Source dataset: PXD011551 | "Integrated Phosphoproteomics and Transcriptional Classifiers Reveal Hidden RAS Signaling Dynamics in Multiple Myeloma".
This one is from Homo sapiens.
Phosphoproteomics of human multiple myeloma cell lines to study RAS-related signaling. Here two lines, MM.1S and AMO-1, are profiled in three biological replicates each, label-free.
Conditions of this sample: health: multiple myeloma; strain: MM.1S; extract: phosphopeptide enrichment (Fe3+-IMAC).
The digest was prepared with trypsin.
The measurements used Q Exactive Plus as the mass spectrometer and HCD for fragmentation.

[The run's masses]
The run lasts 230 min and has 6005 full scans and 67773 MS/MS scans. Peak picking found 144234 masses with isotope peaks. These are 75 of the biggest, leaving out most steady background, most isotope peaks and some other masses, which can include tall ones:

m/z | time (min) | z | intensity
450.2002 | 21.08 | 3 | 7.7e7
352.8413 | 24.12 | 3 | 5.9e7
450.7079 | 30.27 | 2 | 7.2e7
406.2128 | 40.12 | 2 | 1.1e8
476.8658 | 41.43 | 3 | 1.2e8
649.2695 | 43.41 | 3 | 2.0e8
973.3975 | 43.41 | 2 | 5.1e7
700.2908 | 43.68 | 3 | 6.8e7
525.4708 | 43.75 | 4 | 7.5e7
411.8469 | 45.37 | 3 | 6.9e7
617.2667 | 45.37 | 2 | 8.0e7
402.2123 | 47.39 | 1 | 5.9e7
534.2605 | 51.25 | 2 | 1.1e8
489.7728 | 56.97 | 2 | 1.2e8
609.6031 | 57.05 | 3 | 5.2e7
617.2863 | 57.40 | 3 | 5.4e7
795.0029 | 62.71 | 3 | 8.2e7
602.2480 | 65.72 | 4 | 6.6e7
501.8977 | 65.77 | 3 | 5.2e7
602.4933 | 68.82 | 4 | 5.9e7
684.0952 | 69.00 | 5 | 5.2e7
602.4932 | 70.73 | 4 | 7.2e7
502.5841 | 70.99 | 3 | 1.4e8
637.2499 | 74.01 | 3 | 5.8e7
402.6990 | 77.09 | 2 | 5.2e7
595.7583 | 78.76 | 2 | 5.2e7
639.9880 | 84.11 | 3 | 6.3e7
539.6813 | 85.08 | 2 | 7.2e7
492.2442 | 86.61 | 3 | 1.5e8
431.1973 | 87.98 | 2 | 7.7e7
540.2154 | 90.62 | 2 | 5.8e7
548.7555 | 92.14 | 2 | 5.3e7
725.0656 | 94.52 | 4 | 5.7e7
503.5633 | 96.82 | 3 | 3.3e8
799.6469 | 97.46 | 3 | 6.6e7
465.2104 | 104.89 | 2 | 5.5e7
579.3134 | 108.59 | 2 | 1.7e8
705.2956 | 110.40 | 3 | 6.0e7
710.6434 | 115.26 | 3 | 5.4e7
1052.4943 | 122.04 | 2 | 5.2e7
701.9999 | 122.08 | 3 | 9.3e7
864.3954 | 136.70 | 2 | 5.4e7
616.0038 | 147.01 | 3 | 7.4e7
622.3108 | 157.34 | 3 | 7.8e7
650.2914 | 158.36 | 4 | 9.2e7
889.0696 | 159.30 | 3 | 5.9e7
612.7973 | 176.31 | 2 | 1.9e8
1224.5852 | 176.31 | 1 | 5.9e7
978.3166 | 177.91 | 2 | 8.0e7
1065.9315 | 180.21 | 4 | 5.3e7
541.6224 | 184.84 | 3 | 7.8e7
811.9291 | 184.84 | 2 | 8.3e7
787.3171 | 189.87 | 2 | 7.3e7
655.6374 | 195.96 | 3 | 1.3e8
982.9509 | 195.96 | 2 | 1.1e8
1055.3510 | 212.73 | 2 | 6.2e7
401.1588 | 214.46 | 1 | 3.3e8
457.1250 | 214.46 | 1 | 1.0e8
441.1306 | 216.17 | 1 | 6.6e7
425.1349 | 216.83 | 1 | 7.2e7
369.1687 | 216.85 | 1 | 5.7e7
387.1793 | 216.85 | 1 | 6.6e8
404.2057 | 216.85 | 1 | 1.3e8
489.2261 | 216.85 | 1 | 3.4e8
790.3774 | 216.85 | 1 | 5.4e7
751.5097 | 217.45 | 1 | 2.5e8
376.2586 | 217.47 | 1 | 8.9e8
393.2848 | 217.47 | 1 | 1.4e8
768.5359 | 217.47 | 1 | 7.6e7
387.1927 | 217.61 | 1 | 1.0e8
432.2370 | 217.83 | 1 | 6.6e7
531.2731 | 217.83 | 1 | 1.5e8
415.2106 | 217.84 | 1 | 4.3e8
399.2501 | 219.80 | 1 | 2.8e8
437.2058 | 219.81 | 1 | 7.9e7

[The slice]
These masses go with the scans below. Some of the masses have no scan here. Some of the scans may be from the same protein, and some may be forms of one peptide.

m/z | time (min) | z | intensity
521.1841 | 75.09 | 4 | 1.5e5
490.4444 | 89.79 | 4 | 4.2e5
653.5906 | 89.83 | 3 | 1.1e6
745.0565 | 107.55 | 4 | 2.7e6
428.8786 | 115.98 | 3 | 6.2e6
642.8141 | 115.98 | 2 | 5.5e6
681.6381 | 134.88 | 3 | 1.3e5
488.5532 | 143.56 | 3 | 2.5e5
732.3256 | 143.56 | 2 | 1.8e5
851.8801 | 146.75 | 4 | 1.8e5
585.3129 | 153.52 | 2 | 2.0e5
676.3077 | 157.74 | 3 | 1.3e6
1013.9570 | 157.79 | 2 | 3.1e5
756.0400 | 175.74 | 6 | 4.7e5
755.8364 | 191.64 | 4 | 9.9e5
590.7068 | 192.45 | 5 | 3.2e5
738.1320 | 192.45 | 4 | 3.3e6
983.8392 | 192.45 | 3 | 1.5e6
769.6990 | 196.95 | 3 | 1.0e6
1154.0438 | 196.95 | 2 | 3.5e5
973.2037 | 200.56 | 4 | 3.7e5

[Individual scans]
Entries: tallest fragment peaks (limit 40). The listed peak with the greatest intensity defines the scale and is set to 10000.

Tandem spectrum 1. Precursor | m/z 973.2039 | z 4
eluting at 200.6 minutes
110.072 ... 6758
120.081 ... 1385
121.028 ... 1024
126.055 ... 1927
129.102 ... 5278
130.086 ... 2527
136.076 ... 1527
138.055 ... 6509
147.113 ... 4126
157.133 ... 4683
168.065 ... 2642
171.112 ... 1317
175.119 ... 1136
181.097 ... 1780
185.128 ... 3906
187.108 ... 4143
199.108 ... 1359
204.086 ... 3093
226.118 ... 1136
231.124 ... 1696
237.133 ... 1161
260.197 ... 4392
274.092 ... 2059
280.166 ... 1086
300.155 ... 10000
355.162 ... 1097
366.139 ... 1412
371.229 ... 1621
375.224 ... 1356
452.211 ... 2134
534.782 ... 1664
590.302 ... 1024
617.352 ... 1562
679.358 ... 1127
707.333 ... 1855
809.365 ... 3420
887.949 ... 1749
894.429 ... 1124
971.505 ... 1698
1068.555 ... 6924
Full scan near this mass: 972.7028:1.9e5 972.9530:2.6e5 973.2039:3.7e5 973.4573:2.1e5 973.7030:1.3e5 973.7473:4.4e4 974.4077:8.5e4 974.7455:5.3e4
Suggested sequence: LADVGGDLKHVMS[Phospho]DSS[Phospho]LDLPTVSGQHPPAADIEDLK selected as M+2
Confidence: long shot, 30%
Other candidates: LADVGGDLKHVMS[Phospho]DS[Phospho]SLDLPTVSGQHPPAADIEDLK selected as M+2 (long shot, 25%); LADVGGDLKHVMSDS[Phospho]S[Phospho]LDLPTVSGQHPPAADIEDLK selected as M+2 (long shot, 20%)
Fragment annotation (first sequence): b3+ (300.155), y10+ (1068.555), imm H (110.072), y1-H2O+ (129.102), a2+ (157.133), y2+ (260.197), VS internal (187.108), y1+ (147.113), b2+ (185.128), y1-NH3+ (130.086), PPAAD internal (452.211), PT-H2O internal (181.097), y17++ (887.949), y9+ (971.505), y10++ (534.782), y5+ (617.352), PT internal (199.108), y3+ (375.224), PT-CO internal (171.112), HV internal (237.133), PAAD internal (355.162)

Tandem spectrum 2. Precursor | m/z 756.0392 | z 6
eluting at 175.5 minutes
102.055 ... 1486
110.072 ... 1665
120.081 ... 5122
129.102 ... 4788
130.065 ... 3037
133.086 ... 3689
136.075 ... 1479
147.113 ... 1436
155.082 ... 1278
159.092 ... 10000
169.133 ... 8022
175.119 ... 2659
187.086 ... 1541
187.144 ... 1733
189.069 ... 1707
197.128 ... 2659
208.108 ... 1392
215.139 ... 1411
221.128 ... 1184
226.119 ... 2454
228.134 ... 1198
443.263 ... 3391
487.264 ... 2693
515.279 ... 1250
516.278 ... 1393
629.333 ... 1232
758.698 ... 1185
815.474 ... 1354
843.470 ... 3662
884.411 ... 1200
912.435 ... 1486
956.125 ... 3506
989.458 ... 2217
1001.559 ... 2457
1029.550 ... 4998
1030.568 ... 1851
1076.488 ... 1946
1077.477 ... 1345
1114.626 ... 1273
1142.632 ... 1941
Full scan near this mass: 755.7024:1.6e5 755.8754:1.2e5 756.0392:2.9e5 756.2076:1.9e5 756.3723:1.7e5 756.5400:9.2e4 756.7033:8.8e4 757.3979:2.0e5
Suggested sequence: LIRPEYAWIVQPVSGAVYDRPGAS[Phospho]PKRNHDGEC[Carbamidomethyl]TAAPTNR selected as M+2
Confidence: long shot, 35%
Other candidates: LIRPEYAWIVQPVSGAVY[Phospho]DRPGASPKRNHDGEC[Carbamidomethyl]TAAPTNR selected as M+2 (long shot, 10%); LIRPEYAWIVQPVS[Phospho]GAVYDRPGASPKRNHDGEC[Carbamidomethyl]TAAPTNR selected as M+2 (long shot, 10%)
Fragment annotation (first sequence): imm W (159.092), b8+ (1029.550), b7+ (843.470), y4+ (487.264), y1+ (175.119), a8+ (1001.559), PGA internal (226.119), y10+ (1076.488), b9+ (1142.632), imm H (110.072), imm E (102.055), y16++ (912.435), imm Y (136.075), a7+ (815.474), b8++ (515.279), y6+ (629.333), GAV internal (228.134)

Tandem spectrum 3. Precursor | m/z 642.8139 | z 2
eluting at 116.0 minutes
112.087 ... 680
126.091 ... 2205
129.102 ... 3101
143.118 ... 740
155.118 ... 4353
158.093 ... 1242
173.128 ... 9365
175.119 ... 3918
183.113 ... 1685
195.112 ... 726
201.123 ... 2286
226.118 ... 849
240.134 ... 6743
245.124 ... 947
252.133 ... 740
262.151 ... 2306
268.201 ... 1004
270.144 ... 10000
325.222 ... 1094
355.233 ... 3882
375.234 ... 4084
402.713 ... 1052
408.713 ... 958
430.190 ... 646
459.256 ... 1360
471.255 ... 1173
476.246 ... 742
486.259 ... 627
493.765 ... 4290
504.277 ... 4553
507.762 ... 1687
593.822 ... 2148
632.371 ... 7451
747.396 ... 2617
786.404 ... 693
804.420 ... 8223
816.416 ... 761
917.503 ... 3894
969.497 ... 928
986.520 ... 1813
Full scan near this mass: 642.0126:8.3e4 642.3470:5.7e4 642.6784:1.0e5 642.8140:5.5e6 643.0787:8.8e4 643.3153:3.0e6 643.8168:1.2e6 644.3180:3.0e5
Suggested sequence: SLS[Phospho]LGDKEISR
Confidence: near certain, 99%
Fragment annotation: b3-H3PO4+ (270.144), a2+ (173.128), y7+ (804.420), y5+ (632.371), y4+ (504.277), y9-H3PO4++ (493.765), y3+ (375.234), y1+ (175.119), y8+ (917.503), y6+ (747.396), y2+ (262.151), b2+ (201.123), prec-H3PO4++ (593.822), y9-H3PO4+ (986.520), b2-H2O+ (183.113), y8++ (459.256), y1-NH3+ (158.093), y7++ (402.713), y2-NH3+ (245.124), y7-H2O+ (786.404), imm R-NH3 (112.087), GDKE internal (430.190)

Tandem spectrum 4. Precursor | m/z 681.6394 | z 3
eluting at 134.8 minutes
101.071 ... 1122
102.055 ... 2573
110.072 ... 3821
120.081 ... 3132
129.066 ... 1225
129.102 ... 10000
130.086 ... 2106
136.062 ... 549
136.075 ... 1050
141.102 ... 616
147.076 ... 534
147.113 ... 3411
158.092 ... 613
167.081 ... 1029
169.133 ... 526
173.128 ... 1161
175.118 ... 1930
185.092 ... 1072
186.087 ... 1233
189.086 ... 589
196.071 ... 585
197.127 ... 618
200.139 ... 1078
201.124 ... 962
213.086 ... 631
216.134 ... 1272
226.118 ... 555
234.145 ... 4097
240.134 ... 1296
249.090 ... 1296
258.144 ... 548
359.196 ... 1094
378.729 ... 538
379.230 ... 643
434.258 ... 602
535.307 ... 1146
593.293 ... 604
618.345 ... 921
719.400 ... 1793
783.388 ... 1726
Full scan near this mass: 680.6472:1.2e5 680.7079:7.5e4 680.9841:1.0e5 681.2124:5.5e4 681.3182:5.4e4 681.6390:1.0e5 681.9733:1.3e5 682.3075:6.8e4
Suggested sequence: KETSFGSS[Phospho]ENITM[Oxidation]TSLSK
Confidence: toss-up, 40%
Other candidates: KETSFGS[Phospho]SENITM[Oxidation]TSLSK (toss-up, 40%)
Fragment annotation (first sequence): y1-H2O+ (129.102), y2+ (234.145), y1+ (147.113), imm F (120.081), imm E (102.055), y1-NH3+ (130.086), y7+ (783.388), b2-H2O+ (240.134), y2-H2O+ (216.134), y5+ (535.307), b3+ (359.196), y6-CH4SO+ (618.345), b5+ (593.293), y4+ (434.258), b2+ (258.144)

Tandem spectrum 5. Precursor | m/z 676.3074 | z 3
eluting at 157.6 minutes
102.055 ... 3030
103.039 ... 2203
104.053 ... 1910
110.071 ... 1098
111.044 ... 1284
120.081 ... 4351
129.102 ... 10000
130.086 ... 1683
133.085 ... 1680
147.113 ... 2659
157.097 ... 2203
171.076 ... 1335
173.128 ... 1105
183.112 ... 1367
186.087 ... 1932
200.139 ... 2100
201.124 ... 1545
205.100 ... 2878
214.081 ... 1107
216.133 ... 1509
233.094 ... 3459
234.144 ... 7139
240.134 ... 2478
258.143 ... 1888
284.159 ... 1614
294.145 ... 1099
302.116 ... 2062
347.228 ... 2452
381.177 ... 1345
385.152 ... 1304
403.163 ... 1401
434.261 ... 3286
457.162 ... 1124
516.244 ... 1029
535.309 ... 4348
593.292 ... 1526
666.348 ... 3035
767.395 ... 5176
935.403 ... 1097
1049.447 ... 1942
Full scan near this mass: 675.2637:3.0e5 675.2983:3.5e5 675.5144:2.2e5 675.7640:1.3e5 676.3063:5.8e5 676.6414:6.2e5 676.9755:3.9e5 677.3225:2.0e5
Suggested sequence: KETSFGSS[Phospho]ENITMTSLSK
Confidence: toss-up, 45%
Other candidates: KETSFGS[Phospho]SENITMTSLSK (toss-up, 45%)
Fragment annotation (first sequence): y1-H2O+ (129.102), y2+ (234.144), y7+ (767.395), imm F (120.081), y5+ (535.309), TM internal (233.094), y4+ (434.261), y6+ (666.348), imm E (102.055), TM-CO internal (205.100), y1+ (147.113), b2-H2O+ (240.134), y3+ (347.228), b10-H3PO4+ (1049.447), imm M (104.053), b2+ (258.143), y1-NH3+ (130.086), SL internal (201.124), b5+ (593.292), y2-H2O+ (216.133), SL-H2O internal (183.112), SL-CO internal (173.128), b9-H3PO4+ (935.403)

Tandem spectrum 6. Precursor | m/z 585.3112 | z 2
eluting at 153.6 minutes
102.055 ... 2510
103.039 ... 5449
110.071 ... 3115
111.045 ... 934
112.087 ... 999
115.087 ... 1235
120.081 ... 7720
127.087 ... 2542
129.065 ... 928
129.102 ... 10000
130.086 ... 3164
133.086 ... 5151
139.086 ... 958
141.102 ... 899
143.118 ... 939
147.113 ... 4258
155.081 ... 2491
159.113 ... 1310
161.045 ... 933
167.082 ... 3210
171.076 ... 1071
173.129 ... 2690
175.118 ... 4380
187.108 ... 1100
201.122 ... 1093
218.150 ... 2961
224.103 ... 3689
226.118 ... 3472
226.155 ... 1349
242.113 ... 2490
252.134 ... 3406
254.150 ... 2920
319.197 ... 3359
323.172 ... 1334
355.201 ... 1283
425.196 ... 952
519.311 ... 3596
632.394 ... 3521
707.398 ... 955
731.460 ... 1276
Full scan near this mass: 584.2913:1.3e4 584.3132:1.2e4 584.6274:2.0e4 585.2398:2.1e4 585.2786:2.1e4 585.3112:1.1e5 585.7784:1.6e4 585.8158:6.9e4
Suggested sequence: VST[Phospho]AVLSITAK
Confidence: likely, 80%
Other candidates: VS[Phospho]TAVLSITAK (long shot, 20%)
Fragment annotation (first sequence): y1-H2O+ (129.102), y1+ (147.113), y5+ (519.311), y6+ (632.394), y3+ (319.197), y1-NH3+ (130.086), y2+ (218.150), a2+ (159.113), y7+ (731.460), b2+ (187.108), y2-NH3+ (201.122)

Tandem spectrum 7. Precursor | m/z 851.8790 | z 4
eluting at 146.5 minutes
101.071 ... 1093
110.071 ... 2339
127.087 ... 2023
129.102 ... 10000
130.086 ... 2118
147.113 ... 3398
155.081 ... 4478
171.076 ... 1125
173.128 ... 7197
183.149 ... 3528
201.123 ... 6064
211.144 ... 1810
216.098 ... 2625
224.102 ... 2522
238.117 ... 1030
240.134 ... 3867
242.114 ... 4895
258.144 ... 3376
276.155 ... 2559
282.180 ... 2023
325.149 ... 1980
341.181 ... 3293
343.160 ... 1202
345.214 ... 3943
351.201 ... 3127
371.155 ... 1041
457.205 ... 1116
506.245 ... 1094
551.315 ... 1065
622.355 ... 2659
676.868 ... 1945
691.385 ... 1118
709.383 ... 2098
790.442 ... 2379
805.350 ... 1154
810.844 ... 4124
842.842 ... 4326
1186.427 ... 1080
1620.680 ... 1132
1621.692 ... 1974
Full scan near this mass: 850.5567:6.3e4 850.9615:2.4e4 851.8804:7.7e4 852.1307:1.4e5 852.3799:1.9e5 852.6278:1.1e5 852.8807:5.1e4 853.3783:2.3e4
Suggested sequence: TVGT[Phospho]PIASVPGSTNTGTVPGSEKDSDSM[Oxidation]ETEEK
Confidence: toss-up, 40%
Other candidates: T[Phospho]VGTPIASVPGSTNTGTVPGSEKDSDSM[Oxidation]ETEEK (long shot, 15%); TVGTPIASVPGS[Phospho]TNTGTVPGSEKDSDSM[Oxidation]ETEEK (long shot, 5%); TVGTPIAS[Phospho]VPGSTNTGTVPGSEKDSDSM[Oxidation]ETEEK (long shot, 5%)
Fragment annotation (first sequence): y1-H2O+ (129.102), a2+ (173.128), b2+ (201.123), PGS internal (242.114), PG internal (155.081), y15++ (842.842), y15-CH4SO++ (810.844), b3-H2O+ (240.134), PI-CO internal (183.149), y1+ (147.113), b3+ (258.144), b4-H3PO4+ (341.181), b7-H3PO4+ (622.355), TN internal (216.098), y2+ (276.155), PGS-H2O internal (224.102), y1-NH3+ (130.086), b8-H3PO4+ (709.383), PG-CO internal (127.087), PIA internal (282.180), PI internal (211.144), PGST internal (343.160), y7-CH4SO+ (805.350), b32-H2O++ (1620.680), PGSTN internal (457.205), y4+ (506.245), b6-H3PO4+ (551.315), PGSE internal (371.155)

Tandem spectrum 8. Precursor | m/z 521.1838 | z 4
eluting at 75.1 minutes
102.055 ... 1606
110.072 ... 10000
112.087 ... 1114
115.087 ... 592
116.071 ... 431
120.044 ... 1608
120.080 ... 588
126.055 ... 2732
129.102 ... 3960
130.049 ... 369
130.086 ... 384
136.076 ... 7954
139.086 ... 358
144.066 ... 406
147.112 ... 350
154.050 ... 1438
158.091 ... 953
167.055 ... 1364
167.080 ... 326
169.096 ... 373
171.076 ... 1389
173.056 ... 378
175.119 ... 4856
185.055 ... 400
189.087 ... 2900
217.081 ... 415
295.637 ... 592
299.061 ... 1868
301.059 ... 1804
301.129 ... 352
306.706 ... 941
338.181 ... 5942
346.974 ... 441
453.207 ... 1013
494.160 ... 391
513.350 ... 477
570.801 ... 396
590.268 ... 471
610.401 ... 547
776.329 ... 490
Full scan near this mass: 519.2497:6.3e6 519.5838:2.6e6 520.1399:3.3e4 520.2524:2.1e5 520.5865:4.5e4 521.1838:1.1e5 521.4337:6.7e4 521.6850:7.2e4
Suggested sequence: SEDGYHS[Phospho]DGDYGEHDYR
Confidence: toss-up, 55%
Other candidates: SEDGYHSDGDY[Phospho]GEHDYR (long shot, 15%); SEDGY[Phospho]HSDGDYGEHDYR (long shot, 15%)
Fragment annotation (first sequence): imm H (110.072), imm Y (136.076), y2+ (338.181), y1+ (175.119), a2+ (189.087), imm E (102.055), imm R-NH3 (112.087), y3+ (453.207), y1-NH3+ (158.091), y4++ (295.637), y6+ (776.329), y4+ (590.268), b2+ (217.081), DG internal (173.056), YH internal (301.129)

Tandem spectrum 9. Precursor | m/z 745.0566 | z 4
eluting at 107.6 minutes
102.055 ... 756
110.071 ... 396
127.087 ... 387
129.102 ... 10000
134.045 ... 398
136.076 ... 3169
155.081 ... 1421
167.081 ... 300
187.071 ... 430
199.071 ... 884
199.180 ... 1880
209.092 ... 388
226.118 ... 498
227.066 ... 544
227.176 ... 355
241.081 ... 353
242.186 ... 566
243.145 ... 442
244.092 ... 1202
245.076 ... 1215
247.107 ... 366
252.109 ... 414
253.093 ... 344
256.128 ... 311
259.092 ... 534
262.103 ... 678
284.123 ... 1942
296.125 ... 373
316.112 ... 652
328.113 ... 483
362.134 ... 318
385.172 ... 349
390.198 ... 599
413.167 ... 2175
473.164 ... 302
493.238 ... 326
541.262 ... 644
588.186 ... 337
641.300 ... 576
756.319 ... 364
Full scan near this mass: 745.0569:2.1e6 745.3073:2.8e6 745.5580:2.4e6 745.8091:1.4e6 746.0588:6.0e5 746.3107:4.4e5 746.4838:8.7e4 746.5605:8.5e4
Suggested sequence: LLKPGEEPS[Phospho]EYT[Phospho]DEEDTKDHNKQD
Confidence: long shot, 35%
Other candidates: LLKPGEEPS[Phospho]EY[Phospho]TDEEDTKDHNKQD (long shot, 30%); LLKPGEEPSEY[Phospho]T[Phospho]DEEDTKDHNKQD (long shot, 15%); LLKPGEEPS[Phospho]EYTDEEDT[Phospho]KDHNKQD (long shot, 5%)
Fragment annotation (first sequence): imm Y (136.076), PGEE internal (413.167), PGE internal (284.123), a2+ (199.180), y2-NH3+ (245.076), y2-H2O+ (244.092), imm E (102.055), y2+ (262.103), GEE internal (316.112), y3+ (390.198), y5+ (641.300), y1+ (134.045), imm H (110.071), y6+ (756.319), b2+ (227.176), y8++ (493.238)

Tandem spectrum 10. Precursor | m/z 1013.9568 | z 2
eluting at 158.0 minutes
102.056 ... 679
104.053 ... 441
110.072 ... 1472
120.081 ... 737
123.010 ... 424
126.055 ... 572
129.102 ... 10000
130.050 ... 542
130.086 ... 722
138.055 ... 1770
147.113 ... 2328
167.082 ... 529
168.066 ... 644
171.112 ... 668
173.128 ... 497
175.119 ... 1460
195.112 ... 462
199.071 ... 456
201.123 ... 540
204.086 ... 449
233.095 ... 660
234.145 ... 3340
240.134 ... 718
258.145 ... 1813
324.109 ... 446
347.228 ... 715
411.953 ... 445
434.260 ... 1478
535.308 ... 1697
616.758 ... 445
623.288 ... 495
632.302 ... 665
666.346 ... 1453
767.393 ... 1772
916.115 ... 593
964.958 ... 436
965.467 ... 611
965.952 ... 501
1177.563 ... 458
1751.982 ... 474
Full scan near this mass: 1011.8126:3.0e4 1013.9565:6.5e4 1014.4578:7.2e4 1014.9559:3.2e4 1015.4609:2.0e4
Suggested sequence: KETS[Phospho]FGSSENITMTSLSK
Confidence: toss-up, 50%
Other candidates: KET[Phospho]SFGSSENITMTSLSK (long shot, 30%); KETSFGSS[Phospho]ENITMTSLSK (long shot, 10%); KETSFGS[Phospho]SENITMTSLSK (long shot, 5%)
Fragment annotation (first sequence): y1-H2O+ (129.102), y2+ (234.145), y1+ (147.113), b2+ (258.145), y7+ (767.393), y5+ (535.308), y4+ (434.260), y6+ (666.346), imm F (120.081), y1-NH3+ (130.086), b2-H2O+ (240.134), y3+ (347.228), imm E (102.056), b6-H3PO4+ (632.302), TM internal (233.095), prec-H3PO4++ M+1 (965.467), SL internal (201.123), SL-CO internal (173.128), imm M (104.053), prec-H3PO4++ (964.958)

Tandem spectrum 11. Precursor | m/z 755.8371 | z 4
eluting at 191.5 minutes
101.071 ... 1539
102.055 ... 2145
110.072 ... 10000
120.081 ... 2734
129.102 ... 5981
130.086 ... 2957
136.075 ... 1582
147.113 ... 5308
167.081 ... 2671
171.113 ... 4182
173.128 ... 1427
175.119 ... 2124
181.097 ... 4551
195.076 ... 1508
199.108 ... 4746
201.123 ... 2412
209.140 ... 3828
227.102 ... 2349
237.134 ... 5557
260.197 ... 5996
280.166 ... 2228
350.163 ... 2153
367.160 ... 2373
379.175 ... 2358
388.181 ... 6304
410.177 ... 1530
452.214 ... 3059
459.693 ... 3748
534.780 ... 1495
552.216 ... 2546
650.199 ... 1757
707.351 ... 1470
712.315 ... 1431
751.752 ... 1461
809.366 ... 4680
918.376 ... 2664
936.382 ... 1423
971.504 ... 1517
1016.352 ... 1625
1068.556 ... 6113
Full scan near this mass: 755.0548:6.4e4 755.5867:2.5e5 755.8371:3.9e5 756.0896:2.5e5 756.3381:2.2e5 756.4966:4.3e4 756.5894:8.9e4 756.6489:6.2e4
Suggested sequence: HVMS[Phospho]DS[Phospho]SLDLPTVSGQHPPAADIEDLK selected as M+1
Confidence: long shot, 15%
Other candidates: HVMS[Phospho]DSS[Phospho]LDLPTVSGQHPPAADIEDLK selected as M+1 (long shot, 15%); HVMS[Phospho]DSSLDLPTVS[Phospho]GQHPPAADIEDLK selected as M+1 (long shot, 10%); HVMS[Phospho]DSSLDLPT[Phospho]VSGQHPPAADIEDLK selected as M+1 (long shot, 10%)
Fragment annotation (first sequence): imm H (110.072), y10+ (1068.556), y2+ (260.197), y1-H2O+ (129.102), b2+ (237.134), y1+ (147.113), a2+ (209.140), PPAAD internal (452.214), y1-NH3+ (130.086), b3-H2O+ (350.163), imm E (102.055), b5+ (650.199), imm Q (101.071), SGQH internal (410.177), y9+ (971.504), y10++ (534.780)

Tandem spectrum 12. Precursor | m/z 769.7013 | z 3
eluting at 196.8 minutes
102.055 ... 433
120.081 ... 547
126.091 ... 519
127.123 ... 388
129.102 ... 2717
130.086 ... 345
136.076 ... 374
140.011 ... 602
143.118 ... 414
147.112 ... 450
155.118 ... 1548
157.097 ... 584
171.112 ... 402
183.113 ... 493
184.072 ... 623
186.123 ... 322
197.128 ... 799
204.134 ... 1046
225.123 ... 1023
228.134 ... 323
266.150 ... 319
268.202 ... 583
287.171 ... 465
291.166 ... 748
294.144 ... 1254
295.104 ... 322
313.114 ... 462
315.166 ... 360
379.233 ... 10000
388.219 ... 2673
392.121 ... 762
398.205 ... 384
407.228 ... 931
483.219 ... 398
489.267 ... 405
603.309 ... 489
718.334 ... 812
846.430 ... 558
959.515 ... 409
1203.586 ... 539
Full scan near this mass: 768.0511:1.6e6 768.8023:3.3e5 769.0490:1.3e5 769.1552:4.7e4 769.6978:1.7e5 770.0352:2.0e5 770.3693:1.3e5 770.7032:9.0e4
Suggested sequence: [Gln->pyro-Glu]-QLS[Phospho]LEGSGLGVEDLKDNTPSGK
Confidence: very likely, 90%
Fragment annotation: y1-H2O+ (129.102), y4+ (388.219), b3-H3PO4+ (294.144), y2+ (204.134), b2+ (225.123), b4-H3PO4+ (407.228), y7+ (718.334), a2+ (197.128), b3+ (392.121), y3+ (291.166), y8+ (846.430), y11+ (1203.586), y6+ (603.309), y1+ (147.112), imm E (102.055), y9+ (959.515), y5+ (489.267), GSGL internal (315.166), y1-NH3+ (130.086), GLG internal (228.134), y2-H2O+ (186.123)

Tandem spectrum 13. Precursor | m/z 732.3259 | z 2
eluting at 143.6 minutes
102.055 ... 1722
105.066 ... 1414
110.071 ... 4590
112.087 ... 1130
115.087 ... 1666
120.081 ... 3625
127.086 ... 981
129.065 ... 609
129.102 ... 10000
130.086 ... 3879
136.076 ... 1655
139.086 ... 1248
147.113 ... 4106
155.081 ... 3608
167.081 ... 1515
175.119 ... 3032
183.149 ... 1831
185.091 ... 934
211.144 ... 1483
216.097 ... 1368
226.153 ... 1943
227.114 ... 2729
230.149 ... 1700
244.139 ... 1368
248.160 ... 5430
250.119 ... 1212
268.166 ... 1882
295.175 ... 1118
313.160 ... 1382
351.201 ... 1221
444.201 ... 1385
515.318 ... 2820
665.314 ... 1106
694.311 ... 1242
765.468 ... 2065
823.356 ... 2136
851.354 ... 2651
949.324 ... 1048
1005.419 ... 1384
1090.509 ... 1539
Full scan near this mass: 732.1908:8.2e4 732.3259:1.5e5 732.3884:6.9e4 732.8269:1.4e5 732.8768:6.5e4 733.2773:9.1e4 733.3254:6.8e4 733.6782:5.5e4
Suggested sequence: SRS[Phospho]MMFEPGLTK
Confidence: near certain, 98%
Fragment annotation: y1-H2O+ (129.102), y2+ (248.160), y1+ (147.113), y1-NH3+ (130.086), imm F (120.081), y5+ (515.318), b2-NH3+ (227.114), b7-H3PO4+ (851.354), PGL internal (268.166), imm E (102.055), y2-H2O+ (230.149), b4-H3PO4+ (444.201), b9-H3PO4+ (1005.419), b3-H3PO4+ (313.160), b2+ (244.139), imm R-NH3 (112.087), b7+ (949.324)

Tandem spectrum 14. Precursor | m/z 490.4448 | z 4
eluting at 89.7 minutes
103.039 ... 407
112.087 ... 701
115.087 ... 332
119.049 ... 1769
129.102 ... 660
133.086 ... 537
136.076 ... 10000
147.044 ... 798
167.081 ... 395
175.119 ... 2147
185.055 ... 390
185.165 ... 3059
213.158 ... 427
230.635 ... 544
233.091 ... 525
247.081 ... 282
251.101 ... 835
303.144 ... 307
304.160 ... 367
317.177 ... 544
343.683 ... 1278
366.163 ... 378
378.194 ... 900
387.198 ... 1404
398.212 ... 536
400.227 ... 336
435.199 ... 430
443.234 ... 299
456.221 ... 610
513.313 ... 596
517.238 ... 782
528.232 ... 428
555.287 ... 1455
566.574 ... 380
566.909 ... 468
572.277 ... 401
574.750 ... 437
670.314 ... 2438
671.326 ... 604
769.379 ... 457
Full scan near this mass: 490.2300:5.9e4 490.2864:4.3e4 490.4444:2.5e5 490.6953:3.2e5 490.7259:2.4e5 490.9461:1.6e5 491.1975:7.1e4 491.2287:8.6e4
Suggested sequence: YDDYRDYDS[Phospho]PERER
Confidence: near certain, 98%
Fragment annotation: imm Y (136.076), y1+ (175.119), y5++ (343.683), y6-H3PO4++ (378.194), a2+ (251.101), y8-H3PO4++ (517.238), imm R-NH3 (112.087), y3++ (230.635), y9-H3PO4++ (574.750), DYR internal (435.199), y4-NH3+ (572.277), y2+ (304.160), y3-NH3+ (443.234)

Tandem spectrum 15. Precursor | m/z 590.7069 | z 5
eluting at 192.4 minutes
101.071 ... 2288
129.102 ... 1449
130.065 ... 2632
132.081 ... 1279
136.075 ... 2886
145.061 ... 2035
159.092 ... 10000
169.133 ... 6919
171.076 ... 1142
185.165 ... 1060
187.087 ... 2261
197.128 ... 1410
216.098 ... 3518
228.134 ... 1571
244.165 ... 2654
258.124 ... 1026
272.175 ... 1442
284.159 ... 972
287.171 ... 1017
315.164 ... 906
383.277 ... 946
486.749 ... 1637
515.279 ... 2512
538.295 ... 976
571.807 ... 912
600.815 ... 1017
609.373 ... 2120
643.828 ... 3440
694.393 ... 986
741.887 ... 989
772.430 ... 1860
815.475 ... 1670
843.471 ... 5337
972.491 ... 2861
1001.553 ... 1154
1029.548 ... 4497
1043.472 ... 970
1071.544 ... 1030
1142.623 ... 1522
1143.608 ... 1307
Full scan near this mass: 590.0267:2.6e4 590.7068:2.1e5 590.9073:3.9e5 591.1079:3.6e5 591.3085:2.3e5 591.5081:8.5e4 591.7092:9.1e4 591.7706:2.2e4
Suggested sequence: LIRPEYAWIVQPVSGAVYDRPGAS[Phospho]PK
Confidence: near certain, 99%
Fragment annotation: imm W (159.092), PV-CO internal (169.133), b7+ (843.471), b8+ (1029.548), SGA internal (216.098), y13-H3PO4++ (643.828), imm Y (136.075), y9-H3PO4+ (972.491), y2+ (244.165), b8++ (515.279), imm Q (101.071), b5+ (609.373), SG internal (145.061), b6+ (772.430), a7+ (815.475), y9-H3PO4++ (486.749), VQ internal (228.134), b9+ (1142.623), y1-H2O+ (129.102), PV internal (197.128), a8+ (1001.553), y10-H3PO4+ (1071.544), AW internal (258.124), y15-H3PO4++ (741.887), y7-H3PO4+ (694.393), y6-H3PO4+ (538.295), PVS internal (284.159), b3+ (383.277), y11-H3PO4++ (571.807), VSGA internal (315.164)

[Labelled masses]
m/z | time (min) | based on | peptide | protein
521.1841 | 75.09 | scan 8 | SEDGYHS[Phospho]DGDYGEHDYR (site uncertain) | RBM5
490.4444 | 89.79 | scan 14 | YDDYRDYDS[Phospho]PERER | RBM5
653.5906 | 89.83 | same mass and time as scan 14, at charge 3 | YDDYRDYDS[Phospho]PERER | RBM5
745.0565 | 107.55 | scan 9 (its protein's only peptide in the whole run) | LLKPGEEPS[Phospho]EYT[Phospho]DEEDTKDHNKQD (site uncertain) | PGRMC2 (rests on one peptide)
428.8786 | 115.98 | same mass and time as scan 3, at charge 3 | SLS[Phospho]LGDKEISR | SYNRG
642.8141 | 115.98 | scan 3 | SLS[Phospho]LGDKEISR | SYNRG
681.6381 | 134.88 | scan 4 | KETSFGSS[Phospho]ENITM[Oxidation]TSLSK (site uncertain) | SYNRG
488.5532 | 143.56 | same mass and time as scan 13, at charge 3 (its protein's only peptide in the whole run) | SRS[Phospho]MMFEPGLTK | DAPK1 (rests on one peptide)
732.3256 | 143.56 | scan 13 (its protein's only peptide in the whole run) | SRS[Phospho]MMFEPGLTK | DAPK1 (rests on one peptide)
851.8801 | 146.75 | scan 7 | TVGT[Phospho]PIASVPGSTNTGTVPGSEKDSDSM[Oxidation]ETEEK (only a guess) | PSMD1, if the peptide is right
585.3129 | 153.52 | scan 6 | VST[Phospho]AVLSITAK (site uncertain) | PSMD1
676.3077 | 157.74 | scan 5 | KETSFGSS[Phospho]ENITMTSLSK (site uncertain) | SYNRG
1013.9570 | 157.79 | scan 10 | KETS[Phospho]FGSSENITMTSLSK (site uncertain) | SYNRG
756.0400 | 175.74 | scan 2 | LIRPEYAWIVQPVSGAVYDRPGAS[Phospho]PKRNHDGEC[Carbamidomethyl]TAAPTNR selected as M+2 (only a guess) | NUP160, if the peptide is right
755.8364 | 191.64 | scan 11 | HVMS[Phospho]DS[Phospho]SLDLPTVSGQHPPAADIEDLK selected as M+1 (only a guess) | SYNRG, if the peptide is right
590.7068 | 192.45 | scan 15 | LIRPEYAWIVQPVSGAVYDRPGAS[Phospho]PK | NUP160
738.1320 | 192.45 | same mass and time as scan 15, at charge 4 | LIRPEYAWIVQPVSGAVYDRPGAS[Phospho]PK | NUP160
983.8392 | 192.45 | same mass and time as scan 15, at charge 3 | LIRPEYAWIVQPVSGAVYDRPGAS[Phospho]PK | NUP160
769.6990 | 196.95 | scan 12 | [Gln->pyro-Glu]-QLS[Phospho]LEGSGLGVEDLKDNTPSGK | SYNRG
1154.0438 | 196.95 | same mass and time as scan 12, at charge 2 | [Gln->pyro-Glu]-QLS[Phospho]LEGSGLGVEDLKDNTPSGK | SYNRG
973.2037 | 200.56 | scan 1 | LADVGGDLKHVMS[Phospho]DSS[Phospho]LDLPTVSGQHPPAADIEDLK selected as M+2 (only a guess) | SYNRG, if the peptide is right

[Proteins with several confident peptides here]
- Scans 3, 4, 5, 10 and 12: 3 peptides of Synergin gamma (SYNRG, Q9UMZ2). These scans cover residues 750-771, 929-946 and 1073-1083 of its 1314 residues. Scans 1 and 11 may belong here too.
- Scans 8 and 14: 2 peptides of RNA-binding protein 5 (RBM5, P52756). These scans cover residues 51-64 and 72-88 of its 815 residues.